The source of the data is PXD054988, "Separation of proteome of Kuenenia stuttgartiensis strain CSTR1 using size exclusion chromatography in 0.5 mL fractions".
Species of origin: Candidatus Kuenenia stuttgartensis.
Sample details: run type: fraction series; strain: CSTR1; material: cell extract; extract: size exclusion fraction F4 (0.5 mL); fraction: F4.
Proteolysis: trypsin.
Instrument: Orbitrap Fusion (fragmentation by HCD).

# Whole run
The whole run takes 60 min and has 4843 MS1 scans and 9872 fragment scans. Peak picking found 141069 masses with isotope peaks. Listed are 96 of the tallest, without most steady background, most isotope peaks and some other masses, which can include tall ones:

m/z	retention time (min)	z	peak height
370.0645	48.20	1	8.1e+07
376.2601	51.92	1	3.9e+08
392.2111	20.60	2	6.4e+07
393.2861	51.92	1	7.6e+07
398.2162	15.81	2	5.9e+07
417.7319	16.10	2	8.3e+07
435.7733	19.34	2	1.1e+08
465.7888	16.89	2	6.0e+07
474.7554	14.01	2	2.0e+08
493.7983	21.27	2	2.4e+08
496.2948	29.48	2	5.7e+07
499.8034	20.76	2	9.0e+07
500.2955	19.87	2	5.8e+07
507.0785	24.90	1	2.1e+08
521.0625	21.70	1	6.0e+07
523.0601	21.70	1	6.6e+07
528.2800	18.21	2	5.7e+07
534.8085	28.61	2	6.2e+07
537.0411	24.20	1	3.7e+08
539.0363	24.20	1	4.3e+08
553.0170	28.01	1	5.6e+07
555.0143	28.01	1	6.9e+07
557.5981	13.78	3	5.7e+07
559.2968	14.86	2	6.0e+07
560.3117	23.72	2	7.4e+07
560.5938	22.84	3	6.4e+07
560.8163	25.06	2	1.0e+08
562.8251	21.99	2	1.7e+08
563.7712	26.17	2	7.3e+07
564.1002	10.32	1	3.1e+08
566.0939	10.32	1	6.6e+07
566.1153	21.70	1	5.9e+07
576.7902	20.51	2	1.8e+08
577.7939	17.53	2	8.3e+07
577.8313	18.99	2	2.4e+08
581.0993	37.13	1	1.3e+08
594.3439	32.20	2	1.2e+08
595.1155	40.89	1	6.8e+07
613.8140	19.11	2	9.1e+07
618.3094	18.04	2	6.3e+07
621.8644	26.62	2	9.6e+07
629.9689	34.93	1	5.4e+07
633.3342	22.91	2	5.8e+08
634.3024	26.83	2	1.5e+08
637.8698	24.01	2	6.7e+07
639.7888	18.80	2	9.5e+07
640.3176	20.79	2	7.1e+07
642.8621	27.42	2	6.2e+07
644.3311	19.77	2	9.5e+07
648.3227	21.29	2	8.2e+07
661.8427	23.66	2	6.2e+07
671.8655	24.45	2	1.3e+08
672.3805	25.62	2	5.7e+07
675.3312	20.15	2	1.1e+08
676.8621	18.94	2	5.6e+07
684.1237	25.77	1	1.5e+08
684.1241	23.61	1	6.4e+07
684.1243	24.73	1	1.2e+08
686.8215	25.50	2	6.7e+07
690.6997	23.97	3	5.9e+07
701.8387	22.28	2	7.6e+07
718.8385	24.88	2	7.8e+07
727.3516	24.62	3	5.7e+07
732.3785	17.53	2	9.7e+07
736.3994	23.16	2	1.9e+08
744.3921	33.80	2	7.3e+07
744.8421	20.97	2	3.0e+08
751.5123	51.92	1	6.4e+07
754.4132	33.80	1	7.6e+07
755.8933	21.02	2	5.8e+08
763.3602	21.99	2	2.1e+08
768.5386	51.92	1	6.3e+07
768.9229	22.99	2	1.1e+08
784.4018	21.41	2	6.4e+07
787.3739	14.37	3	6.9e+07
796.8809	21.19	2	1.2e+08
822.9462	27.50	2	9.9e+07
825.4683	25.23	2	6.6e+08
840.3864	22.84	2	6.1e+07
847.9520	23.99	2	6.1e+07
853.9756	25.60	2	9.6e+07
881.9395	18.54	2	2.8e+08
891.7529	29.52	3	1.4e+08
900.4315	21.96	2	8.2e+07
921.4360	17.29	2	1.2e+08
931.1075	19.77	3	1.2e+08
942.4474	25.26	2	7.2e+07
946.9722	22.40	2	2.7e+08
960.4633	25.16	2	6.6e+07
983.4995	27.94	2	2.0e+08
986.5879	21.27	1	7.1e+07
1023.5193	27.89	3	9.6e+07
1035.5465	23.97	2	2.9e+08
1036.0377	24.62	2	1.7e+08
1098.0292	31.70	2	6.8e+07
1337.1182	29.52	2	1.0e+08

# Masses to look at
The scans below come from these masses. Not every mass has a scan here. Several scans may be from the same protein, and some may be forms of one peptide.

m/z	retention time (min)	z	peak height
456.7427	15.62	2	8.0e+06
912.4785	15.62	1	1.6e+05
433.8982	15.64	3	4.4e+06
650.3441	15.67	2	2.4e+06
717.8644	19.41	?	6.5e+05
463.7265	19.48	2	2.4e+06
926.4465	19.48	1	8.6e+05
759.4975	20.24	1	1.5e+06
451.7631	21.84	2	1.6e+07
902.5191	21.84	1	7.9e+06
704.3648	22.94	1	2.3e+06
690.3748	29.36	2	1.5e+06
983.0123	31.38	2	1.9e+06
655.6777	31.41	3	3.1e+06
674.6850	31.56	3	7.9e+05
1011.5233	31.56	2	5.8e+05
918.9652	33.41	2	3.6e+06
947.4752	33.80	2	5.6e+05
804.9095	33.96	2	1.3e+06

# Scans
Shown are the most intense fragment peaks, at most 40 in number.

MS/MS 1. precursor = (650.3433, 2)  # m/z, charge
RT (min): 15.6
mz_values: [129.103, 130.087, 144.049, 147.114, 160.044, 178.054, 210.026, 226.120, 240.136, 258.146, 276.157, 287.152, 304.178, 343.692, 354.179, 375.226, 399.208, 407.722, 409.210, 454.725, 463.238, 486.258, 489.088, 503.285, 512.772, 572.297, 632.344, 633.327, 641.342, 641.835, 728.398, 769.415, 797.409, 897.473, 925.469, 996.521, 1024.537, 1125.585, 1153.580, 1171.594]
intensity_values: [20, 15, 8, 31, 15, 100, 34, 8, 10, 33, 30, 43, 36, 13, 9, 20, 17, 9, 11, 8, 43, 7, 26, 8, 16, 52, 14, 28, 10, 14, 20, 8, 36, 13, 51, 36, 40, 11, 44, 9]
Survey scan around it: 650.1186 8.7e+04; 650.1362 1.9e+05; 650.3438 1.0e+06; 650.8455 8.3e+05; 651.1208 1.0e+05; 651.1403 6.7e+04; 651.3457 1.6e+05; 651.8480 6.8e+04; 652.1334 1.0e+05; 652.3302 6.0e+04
Hits: {"FRPGNPQQVEK": "99%"}
Protein: DNA-directed RNA polymerase subunit beta (rpoB, Q1Q128, Kuenenia stuttgartiensis)
Peak assignments:
147.114	y1 +K
276.157	y2 +E
375.226	y3 +V
503.285	y4 +Q
728.398	y6 +PQ
996.521	y9 +PGN
304.178	b2 +FR
572.297	b5 +PGN
797.409	b7 +PQ
399.208	b7^2
925.469	b8 +Q
463.238	b8^2
1024.537	b9 +V
512.772	b9^2
1153.580	b10 +E
129.103	y1-H2O
130.087	y1-NH3
258.146	y2-H2O
486.258	y4-NH3
287.152	b2-NH3
454.725	b8-NH3^2
769.415	a7
897.473	a8
1125.585	a10
641.342	p-H2O^2
641.835	p-NH3^2
226.120	internal PQ
354.179	internal PQQ

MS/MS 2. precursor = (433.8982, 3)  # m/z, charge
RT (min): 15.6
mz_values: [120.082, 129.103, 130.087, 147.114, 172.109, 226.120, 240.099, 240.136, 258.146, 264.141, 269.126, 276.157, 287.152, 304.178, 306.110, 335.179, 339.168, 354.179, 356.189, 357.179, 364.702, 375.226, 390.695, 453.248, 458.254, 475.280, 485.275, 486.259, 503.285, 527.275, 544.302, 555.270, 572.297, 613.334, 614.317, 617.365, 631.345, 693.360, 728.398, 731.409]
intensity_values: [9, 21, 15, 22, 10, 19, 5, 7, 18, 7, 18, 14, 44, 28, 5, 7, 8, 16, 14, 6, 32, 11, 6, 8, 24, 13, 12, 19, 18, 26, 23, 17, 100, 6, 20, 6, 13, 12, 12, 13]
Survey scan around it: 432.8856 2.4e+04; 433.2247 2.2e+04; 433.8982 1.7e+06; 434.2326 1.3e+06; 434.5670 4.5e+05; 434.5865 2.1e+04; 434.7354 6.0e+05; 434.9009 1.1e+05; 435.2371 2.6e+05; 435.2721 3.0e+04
Same neutral mass as scan 1, at another charge and at about the same time. Recurring here: scan 1's b2, b5, y1, y2, y3, y4 and y6.
Hits: {"FRPGNPQQVEK": "99%"}
Protein: DNA-directed RNA polymerase subunit beta (rpoB, Q1Q128, Kuenenia stuttgartiensis)
Peak assignments:
147.114	y1 +K
276.157	y2 +E
375.226	y3 +V
503.285	y4 +Q
631.345	y5 +Q
728.398	y6 +P
364.702	y6^2
304.178	b2 +FR
458.254	b4 +PG
572.297	b5 +N
335.179	b6^2 +P
129.103	y1-H2O
130.087	y1-NH3
258.146	y2-H2O
485.275	y4-H2O
486.259	y4-NH3
613.334	y5-H2O
614.317	y5-NH3
356.189	y6-NH3^2
287.152	b2-NH3
555.270	b5-NH3
390.695	b7-NH3^2
544.302	a5
226.120	internal PQ
269.126	internal PGN
339.168	internal QVE-H2O
354.179	internal PQQ
357.179	internal QVE
453.248	internal PQQV
120.082	immonium F

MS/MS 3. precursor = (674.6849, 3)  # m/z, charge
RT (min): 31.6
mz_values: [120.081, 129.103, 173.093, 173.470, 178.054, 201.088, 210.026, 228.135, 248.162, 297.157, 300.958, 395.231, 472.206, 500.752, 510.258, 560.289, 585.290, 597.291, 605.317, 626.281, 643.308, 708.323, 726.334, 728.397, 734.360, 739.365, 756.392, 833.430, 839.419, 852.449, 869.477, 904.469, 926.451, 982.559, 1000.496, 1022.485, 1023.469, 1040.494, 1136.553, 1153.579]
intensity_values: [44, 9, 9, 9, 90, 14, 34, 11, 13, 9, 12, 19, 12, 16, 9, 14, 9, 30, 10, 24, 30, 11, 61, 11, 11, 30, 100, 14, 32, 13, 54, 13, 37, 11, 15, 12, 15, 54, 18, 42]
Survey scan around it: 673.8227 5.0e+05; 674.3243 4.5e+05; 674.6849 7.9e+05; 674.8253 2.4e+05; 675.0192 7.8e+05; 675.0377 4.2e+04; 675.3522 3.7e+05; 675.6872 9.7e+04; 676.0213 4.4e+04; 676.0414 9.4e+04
Hits: {"(cam)-KVEDNLILNSLESDFTK": "65%"}
Protein: DNA-directed RNA polymerase subunit beta (rpoB, Q1Q128, Kuenenia stuttgartiensis), if the peptide is right
Peak assignments:
248.162	y2 +TK
395.231	y3 +F
510.258	y4 +D
597.291	y5 +S
726.334	y6 +E
839.419	y7 +L
926.451	y8 +S
1040.494	y9 +N
1153.579	y10 +L
643.308	b5
756.392	b6 +L
869.477	b7 +I
982.559	b8 +L
129.103	y1-H2O
708.323	y6-H2O
1022.485	y9-H2O
1023.469	y9-NH3
1136.553	y10-NH3
626.281	b5-NH3
739.365	b6-NH3
852.449	b7-NH3
728.397	a6
228.135	internal NL
472.206	internal EDNL
120.081	immonium F

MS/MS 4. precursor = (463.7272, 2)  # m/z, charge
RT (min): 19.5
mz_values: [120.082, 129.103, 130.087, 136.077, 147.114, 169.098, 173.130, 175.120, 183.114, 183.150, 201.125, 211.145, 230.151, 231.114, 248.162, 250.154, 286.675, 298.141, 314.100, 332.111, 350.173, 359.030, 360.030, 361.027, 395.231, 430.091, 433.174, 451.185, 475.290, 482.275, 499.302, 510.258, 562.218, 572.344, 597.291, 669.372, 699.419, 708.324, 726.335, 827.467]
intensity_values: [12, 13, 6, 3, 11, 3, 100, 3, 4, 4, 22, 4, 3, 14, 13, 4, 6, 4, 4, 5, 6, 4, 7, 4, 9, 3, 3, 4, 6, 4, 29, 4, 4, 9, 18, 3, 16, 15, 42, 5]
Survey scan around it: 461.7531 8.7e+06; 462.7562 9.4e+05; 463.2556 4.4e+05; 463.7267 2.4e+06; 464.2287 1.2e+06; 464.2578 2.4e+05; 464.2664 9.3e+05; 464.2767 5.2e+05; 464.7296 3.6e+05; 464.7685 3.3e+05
Hits: {"SLESDFTK": "99%"}
Protein: DNA-directed RNA polymerase subunit beta (rpoB, Q1Q128, Kuenenia stuttgartiensis)
Peak assignments:
147.114	y1 +K
248.162	y2 +T
395.231	y3 +F
510.258	y4 +D
597.291	y5 +S
726.335	y6 +E
201.125	b2 +SL
129.103	y1-H2O
130.087	y1-NH3
230.151	y2-H2O
708.324	y6-H2O
183.114	b2-H2O
173.130	a2
314.100	internal ESD-H2O
332.111	internal ESD
451.185	internal SDFT
120.082	immonium F

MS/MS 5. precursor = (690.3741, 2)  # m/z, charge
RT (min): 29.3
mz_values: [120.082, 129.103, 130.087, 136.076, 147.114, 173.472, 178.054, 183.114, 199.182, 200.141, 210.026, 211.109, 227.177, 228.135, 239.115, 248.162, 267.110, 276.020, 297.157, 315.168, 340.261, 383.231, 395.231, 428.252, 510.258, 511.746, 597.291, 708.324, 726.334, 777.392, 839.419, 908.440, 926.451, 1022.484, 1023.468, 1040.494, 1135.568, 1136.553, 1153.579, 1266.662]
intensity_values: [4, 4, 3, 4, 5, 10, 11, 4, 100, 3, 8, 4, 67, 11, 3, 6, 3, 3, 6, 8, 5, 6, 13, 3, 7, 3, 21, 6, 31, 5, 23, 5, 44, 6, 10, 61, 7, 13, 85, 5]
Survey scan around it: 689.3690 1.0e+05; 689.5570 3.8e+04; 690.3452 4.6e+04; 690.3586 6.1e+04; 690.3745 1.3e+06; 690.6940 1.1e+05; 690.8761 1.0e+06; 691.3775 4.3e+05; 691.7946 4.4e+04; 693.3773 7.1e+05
Compared with scan 4, the neutral mass is about 453.29 Da heavier. The peaks in common include scan 4's y1, y2, y3, y4, y5 and y6.
Hits: {"LILNSLESDFTK": "99%"}
Protein: DNA-directed RNA polymerase subunit beta (rpoB, Q1Q128, Kuenenia stuttgartiensis)
Peak assignments:
147.114	y1 +K
248.162	y2 +T
395.231	y3 +F
510.258	y4 +D
597.291	y5 +S
726.334	y6 +E
839.419	y7 +L
926.451	y8 +S
1040.494	y9 +N
1153.579	y10 +L
1266.662	y11 +I
227.177	b2 +LI
340.261	b3 +L
129.103	y1-H2O
130.087	y1-NH3
708.324	y6-H2O
908.440	y8-H2O
1022.484	y9-H2O
1023.468	y9-NH3
511.746	y9-H2O^2
1135.568	y10-H2O
1136.553	y10-NH3
199.182	a2
200.141	internal LN-CO
228.135	internal LN
297.157	internal LNS-H2O
315.168	internal LNS
428.252	internal ILNS
120.082	immonium F

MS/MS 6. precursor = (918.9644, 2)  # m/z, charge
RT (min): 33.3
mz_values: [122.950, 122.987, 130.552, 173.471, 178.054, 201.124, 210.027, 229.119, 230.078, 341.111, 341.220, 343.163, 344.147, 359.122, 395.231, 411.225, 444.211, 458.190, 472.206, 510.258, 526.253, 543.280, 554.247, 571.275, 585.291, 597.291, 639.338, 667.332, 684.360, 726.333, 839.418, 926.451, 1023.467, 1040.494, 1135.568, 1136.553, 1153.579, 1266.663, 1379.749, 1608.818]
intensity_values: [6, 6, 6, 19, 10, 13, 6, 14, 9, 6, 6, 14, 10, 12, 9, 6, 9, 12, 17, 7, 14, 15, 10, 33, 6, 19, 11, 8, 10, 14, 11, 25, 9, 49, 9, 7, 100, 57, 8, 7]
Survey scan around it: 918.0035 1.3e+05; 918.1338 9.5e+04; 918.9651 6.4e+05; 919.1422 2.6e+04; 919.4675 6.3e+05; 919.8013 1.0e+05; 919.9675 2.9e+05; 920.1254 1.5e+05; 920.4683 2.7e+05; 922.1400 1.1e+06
Relative to scan 5, the neutral mass is about 457.18 Da heavier. Shared peaks include that scan's y4, y5, y6, y7, y8, y9, y10 and y11. Shifted by that mass: scan 5's b2 to 684.360 (b6 here).
Hits: {"VEDNLILNSLESDFTK": "99%"}
Protein: DNA-directed RNA polymerase subunit beta (rpoB, Q1Q128, Kuenenia stuttgartiensis)
Peak assignments:
395.231	y3 +FTK
510.258	y4 +D
597.291	y5 +S
726.333	y6 +E
839.418	y7 +L
926.451	y8 +S
1040.494	y9 +N
1153.579	y10 +L
1266.663	y11 +I
1379.749	y12 +L
1608.818	y14 +DN
229.119	b2 +VE
344.147	b3 +D
458.190	b4 +N
571.275	b5 +L
684.360	b6 +I
1023.467	y9-NH3
1135.568	y10-H2O
1136.553	y10-NH3
554.247	b5-NH3
667.332	b6-NH3
201.124	a2
543.280	a5
230.078	internal DN
341.111	internal EDN-H2O
341.220	internal NLI
343.163	internal DNL
359.122	internal EDN
444.211	internal NSLE
472.206	internal EDNL

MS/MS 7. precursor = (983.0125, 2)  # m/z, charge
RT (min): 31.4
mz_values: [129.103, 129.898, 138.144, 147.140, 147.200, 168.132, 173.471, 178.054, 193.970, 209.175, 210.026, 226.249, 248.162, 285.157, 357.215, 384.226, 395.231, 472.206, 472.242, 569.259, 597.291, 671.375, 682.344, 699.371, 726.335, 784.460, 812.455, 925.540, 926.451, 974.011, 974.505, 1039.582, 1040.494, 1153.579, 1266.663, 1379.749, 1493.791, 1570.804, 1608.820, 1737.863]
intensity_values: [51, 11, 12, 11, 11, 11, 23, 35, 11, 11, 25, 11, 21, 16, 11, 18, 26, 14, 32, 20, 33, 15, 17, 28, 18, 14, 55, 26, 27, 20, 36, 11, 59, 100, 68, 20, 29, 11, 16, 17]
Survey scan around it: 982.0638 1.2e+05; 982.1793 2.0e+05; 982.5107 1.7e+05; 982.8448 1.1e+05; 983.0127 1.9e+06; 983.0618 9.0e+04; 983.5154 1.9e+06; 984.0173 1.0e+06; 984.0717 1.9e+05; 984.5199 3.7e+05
Against scan 6, the neutral mass is about 128.10 Da heavier. The peaks in common include scan 6's y5, y6, y8, y9, y10, y11, y12 and y14. Moved by the same mass: scan 6's b2 to 357.215 (b3 here), b3 to 472.242 (b4 here), b5 to 699.371 (b6 here), b6 to 812.455 (b7 here).
Hits: {"KVEDNLILNSLESDFTK": "99%"}
Protein: DNA-directed RNA polymerase subunit beta (rpoB, Q1Q128, Kuenenia stuttgartiensis)
Peak assignments:
248.162	y2 +TK
395.231	y3 +F
597.291	y5 +SD
726.335	y6 +E
926.451	y8 +SL
1040.494	y9 +N
1153.579	y10 +L
1266.663	y11 +I
1379.749	y12 +L
1493.791	y13 +N
1608.820	y14 +D
1737.863	y15 +E
357.215	b3 +KVE
472.242	b4 +D
699.371	b6 +NL
812.455	b7 +I
925.540	b8 +L
1039.582	b9 +N
1570.804	b14
129.103	y1-H2O
569.259	b5-NH3
682.344	b6-NH3
671.375	a6
784.460	a7
974.011	p-H2O^2
974.505	p-NH3^2
472.206	internal EDNL

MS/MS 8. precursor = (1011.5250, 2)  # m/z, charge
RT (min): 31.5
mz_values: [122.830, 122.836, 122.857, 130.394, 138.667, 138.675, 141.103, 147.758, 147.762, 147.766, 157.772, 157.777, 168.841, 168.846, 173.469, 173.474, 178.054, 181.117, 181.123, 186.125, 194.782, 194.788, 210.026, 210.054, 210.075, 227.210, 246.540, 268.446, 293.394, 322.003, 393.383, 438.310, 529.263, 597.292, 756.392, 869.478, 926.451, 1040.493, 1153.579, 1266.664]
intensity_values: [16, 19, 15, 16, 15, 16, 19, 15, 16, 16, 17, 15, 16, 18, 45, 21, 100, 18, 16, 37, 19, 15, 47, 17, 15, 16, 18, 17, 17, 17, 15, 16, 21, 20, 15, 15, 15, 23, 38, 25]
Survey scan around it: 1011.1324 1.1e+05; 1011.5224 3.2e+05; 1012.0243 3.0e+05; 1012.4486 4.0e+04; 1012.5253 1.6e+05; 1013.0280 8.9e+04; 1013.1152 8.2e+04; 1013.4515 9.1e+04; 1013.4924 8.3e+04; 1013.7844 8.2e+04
Hits: {"(cam)-KVEDNLILNSLESDFTK": "35%", "K(cam)VEDNLILNSLESDFTK": "5%"}
Protein: DNA-directed RNA polymerase subunit beta (rpoB, Q1Q128, Kuenenia stuttgartiensis), if the peptide is right
Peak assignments (top candidate):
597.292	y5
926.451	y8 +SLE
1040.493	y9 +N
1153.579	y10 +L
1266.664	y11 +I
186.125	b1 +(cam)-K
529.263	b4 +VED
756.392	b6 +NL
869.478	b7 +I

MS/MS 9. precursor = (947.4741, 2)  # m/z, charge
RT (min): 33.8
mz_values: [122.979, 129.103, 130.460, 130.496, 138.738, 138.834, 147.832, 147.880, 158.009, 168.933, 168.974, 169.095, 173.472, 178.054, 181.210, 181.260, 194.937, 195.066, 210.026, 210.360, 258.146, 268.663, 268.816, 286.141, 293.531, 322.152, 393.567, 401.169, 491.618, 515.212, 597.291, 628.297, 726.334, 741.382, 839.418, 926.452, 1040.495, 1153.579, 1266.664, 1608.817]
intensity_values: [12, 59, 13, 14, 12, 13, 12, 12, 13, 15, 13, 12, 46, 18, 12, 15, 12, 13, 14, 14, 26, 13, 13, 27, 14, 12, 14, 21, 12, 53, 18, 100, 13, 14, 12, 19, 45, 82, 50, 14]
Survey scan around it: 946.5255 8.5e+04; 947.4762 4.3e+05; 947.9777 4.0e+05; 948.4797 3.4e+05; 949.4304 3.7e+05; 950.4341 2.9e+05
Against scan 6, this peptide measures about 57.02 Da heavier. The peaks in common include scan 6's y5, y6, y7, y8, y9, y10, y11 and y14. Moved by the same mass: that scan's b2 to 286.141, b3 to 401.169, b4 to 515.212, b5 to 628.297, b6 to 741.382.
Hits: {"(cam)-VEDNLILNSLESDFTK": "70%"}
Protein: DNA-directed RNA polymerase subunit beta (rpoB, Q1Q128, Kuenenia stuttgartiensis), if the peptide is right
Peak assignments:
597.291	y5
726.334	y6 +E
839.418	y7 +L
926.452	y8 +S
1040.495	y9 +N
1153.579	y10 +L
1266.664	y11 +I
1608.817	y14 +DNL
286.141	b2 +(cam)-VE
401.169	b3 +D
515.212	b4 +N
628.297	b5 +L
741.382	b6 +I
129.103	a1
258.146	a2

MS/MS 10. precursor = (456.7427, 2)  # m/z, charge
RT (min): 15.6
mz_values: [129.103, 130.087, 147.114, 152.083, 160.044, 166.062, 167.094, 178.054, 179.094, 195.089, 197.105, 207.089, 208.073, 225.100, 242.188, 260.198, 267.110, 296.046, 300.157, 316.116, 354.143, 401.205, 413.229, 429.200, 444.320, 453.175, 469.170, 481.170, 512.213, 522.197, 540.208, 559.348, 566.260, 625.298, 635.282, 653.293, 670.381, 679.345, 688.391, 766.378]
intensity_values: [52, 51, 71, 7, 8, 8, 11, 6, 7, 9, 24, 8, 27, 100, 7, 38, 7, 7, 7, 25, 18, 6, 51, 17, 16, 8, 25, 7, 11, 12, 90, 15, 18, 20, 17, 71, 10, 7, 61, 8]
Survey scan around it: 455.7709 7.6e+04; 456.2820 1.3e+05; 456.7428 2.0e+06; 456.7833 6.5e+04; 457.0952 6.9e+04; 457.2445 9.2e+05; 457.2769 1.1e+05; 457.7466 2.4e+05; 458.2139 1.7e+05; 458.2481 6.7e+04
Hits: {"SHEDALLK": "99%"}
Protein: DNA-directed RNA polymerase subunit beta (rpoB, Q1Q128, Kuenenia stuttgartiensis)
Peak assignments:
147.114	y1 +K
260.198	y2 +L
444.320	y4 +AL
559.348	y5 +D
688.391	y6 +E
413.229	y7^2 +H
225.100	b2 +SH
354.143	b3 +E
469.170	b4 +D
540.208	b5 +A
653.293	b6 +L
766.378	b7 +L
129.103	y1-H2O
130.087	y1-NH3
242.188	y2-H2O
670.381	y6-H2O
207.089	b2-H2O
522.197	b5-H2O
635.282	b6-H2O
197.105	a2
512.213	a5
625.298	a6
267.110	internal HE
300.157	internal DAL
316.116	internal EDA
429.200	internal EDAL
453.175	internal HEDA

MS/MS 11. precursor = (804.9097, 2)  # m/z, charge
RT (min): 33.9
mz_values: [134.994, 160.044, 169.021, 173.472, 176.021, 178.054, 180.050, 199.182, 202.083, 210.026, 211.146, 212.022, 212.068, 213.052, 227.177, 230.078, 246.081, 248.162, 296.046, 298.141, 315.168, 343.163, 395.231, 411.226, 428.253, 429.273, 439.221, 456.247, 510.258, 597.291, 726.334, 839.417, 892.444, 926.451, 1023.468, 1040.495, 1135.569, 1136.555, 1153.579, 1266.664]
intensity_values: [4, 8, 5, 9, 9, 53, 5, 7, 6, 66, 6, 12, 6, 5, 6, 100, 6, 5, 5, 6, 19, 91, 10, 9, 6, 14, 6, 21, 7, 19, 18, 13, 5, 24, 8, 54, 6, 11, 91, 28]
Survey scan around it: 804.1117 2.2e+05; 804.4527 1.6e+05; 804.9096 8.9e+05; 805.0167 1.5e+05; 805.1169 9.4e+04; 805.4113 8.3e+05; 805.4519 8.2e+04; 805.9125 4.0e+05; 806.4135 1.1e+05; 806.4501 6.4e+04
Against scan 6, the neutral mass is about 228.11 Da lighter. Shared peaks include scan 6's y4, y5, y6, y7, y8, y9, y10 and y11. Moved by the same mass: scan 6's b4 to 230.078 (b2 here), b5 to 343.163 (b3 here), b6 to 456.247 (b4 here).
Hits: {"DNLILNSLESDFTK": "99%"}
Protein: DNA-directed RNA polymerase subunit beta (rpoB, Q1Q128, Kuenenia stuttgartiensis)
Peak assignments:
248.162	y2 +TK
395.231	y3 +F
510.258	y4 +D
597.291	y5 +S
726.334	y6 +E
839.417	y7 +L
926.451	y8 +S
1040.495	y9 +N
1153.579	y10 +L
1266.664	y11 +I
230.078	b2 +DN
343.163	b3 +L
456.247	b4 +I
1023.468	y9-NH3
1135.569	y10-H2O
1136.555	y10-NH3
212.068	b2-H2O
213.052	b2-NH3
439.221	b4-NH3
202.083	a2
315.168	a3
428.253	a4
199.182	internal LI-CO
227.177	internal LI

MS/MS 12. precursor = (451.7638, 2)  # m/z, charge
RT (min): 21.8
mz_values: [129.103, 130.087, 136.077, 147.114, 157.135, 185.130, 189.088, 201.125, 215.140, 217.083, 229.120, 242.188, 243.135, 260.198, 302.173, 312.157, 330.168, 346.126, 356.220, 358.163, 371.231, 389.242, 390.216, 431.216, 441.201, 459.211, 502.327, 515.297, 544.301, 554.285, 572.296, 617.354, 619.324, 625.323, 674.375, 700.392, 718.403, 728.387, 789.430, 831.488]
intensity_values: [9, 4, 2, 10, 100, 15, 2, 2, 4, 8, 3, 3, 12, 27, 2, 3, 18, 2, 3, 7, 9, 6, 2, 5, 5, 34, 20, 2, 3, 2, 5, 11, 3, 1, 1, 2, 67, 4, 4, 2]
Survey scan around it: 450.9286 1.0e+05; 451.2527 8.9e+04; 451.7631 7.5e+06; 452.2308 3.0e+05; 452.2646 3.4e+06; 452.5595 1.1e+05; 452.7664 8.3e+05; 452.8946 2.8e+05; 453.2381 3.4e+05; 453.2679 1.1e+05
Hits: {"AITDLEIK": "99%"}
Protein: DNA-directed RNA polymerase subunit beta (rpoB, Q1Q128, Kuenenia stuttgartiensis)
Peak assignments:
147.114	y1 +K
260.198	y2 +I
389.242	y3 +E
502.327	y4 +L
617.354	y5 +D
718.403	y6 +T
831.488	y7 +I
185.130	b2 +AI
129.103	y1-H2O
130.087	y1-NH3
242.188	y2-H2O
371.231	y3-H2O
700.392	y6-H2O
625.323	b6-H2O
157.135	a2
189.088	internal TD-CO
201.125	internal DL-CO
215.140	internal IT
217.083	internal TD
229.120	internal DL
243.135	internal LE
312.157	internal ITD-H2O
330.168	internal ITD
356.220	internal LEI
358.163	internal DLE
459.211	internal TDLE

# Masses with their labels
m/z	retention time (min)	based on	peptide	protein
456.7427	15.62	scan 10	SHEDALLK	rpoB
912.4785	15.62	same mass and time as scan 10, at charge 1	SHEDALLK	rpoB
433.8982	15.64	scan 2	FRPGNPQQVEK	rpoB
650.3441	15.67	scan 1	FRPGNPQQVEK	rpoB
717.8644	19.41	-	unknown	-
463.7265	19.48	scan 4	SLESDFTK	rpoB
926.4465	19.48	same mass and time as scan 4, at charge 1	SLESDFTK	rpoB
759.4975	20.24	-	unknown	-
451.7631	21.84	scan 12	AITDLEIK	rpoB
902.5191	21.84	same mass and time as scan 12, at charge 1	AITDLEIK	rpoB
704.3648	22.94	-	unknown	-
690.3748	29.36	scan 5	LILNSLESDFTK	rpoB
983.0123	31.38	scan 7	KVEDNLILNSLESDFTK	rpoB
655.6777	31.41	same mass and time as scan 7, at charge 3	KVEDNLILNSLESDFTK	rpoB
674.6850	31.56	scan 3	(cam)-KVEDNLILNSLESDFTK (uncertain)	rpoB, if the peptide is right
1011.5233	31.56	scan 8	(cam)-KVEDNLILNSLESDFTK (only a guess)	rpoB, if the peptide is right
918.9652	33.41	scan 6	VEDNLILNSLESDFTK	rpoB
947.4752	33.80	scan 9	(cam)-VEDNLILNSLESDFTK (uncertain)	rpoB, if the peptide is right
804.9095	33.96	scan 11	DNLILNSLESDFTK	rpoB

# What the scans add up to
- Scans 1, 2, 4, 5, 6, 7, 10, 11 and 12: 8 peptides of DNA-directed RNA polymerase subunit beta (rpoB, Q1Q128, Kuenenia stuttgartiensis). These scans cover residues 257-264, 271-295 and 300-310 of its 1230 residues. Scans 3, 8 and 9 may belong here too.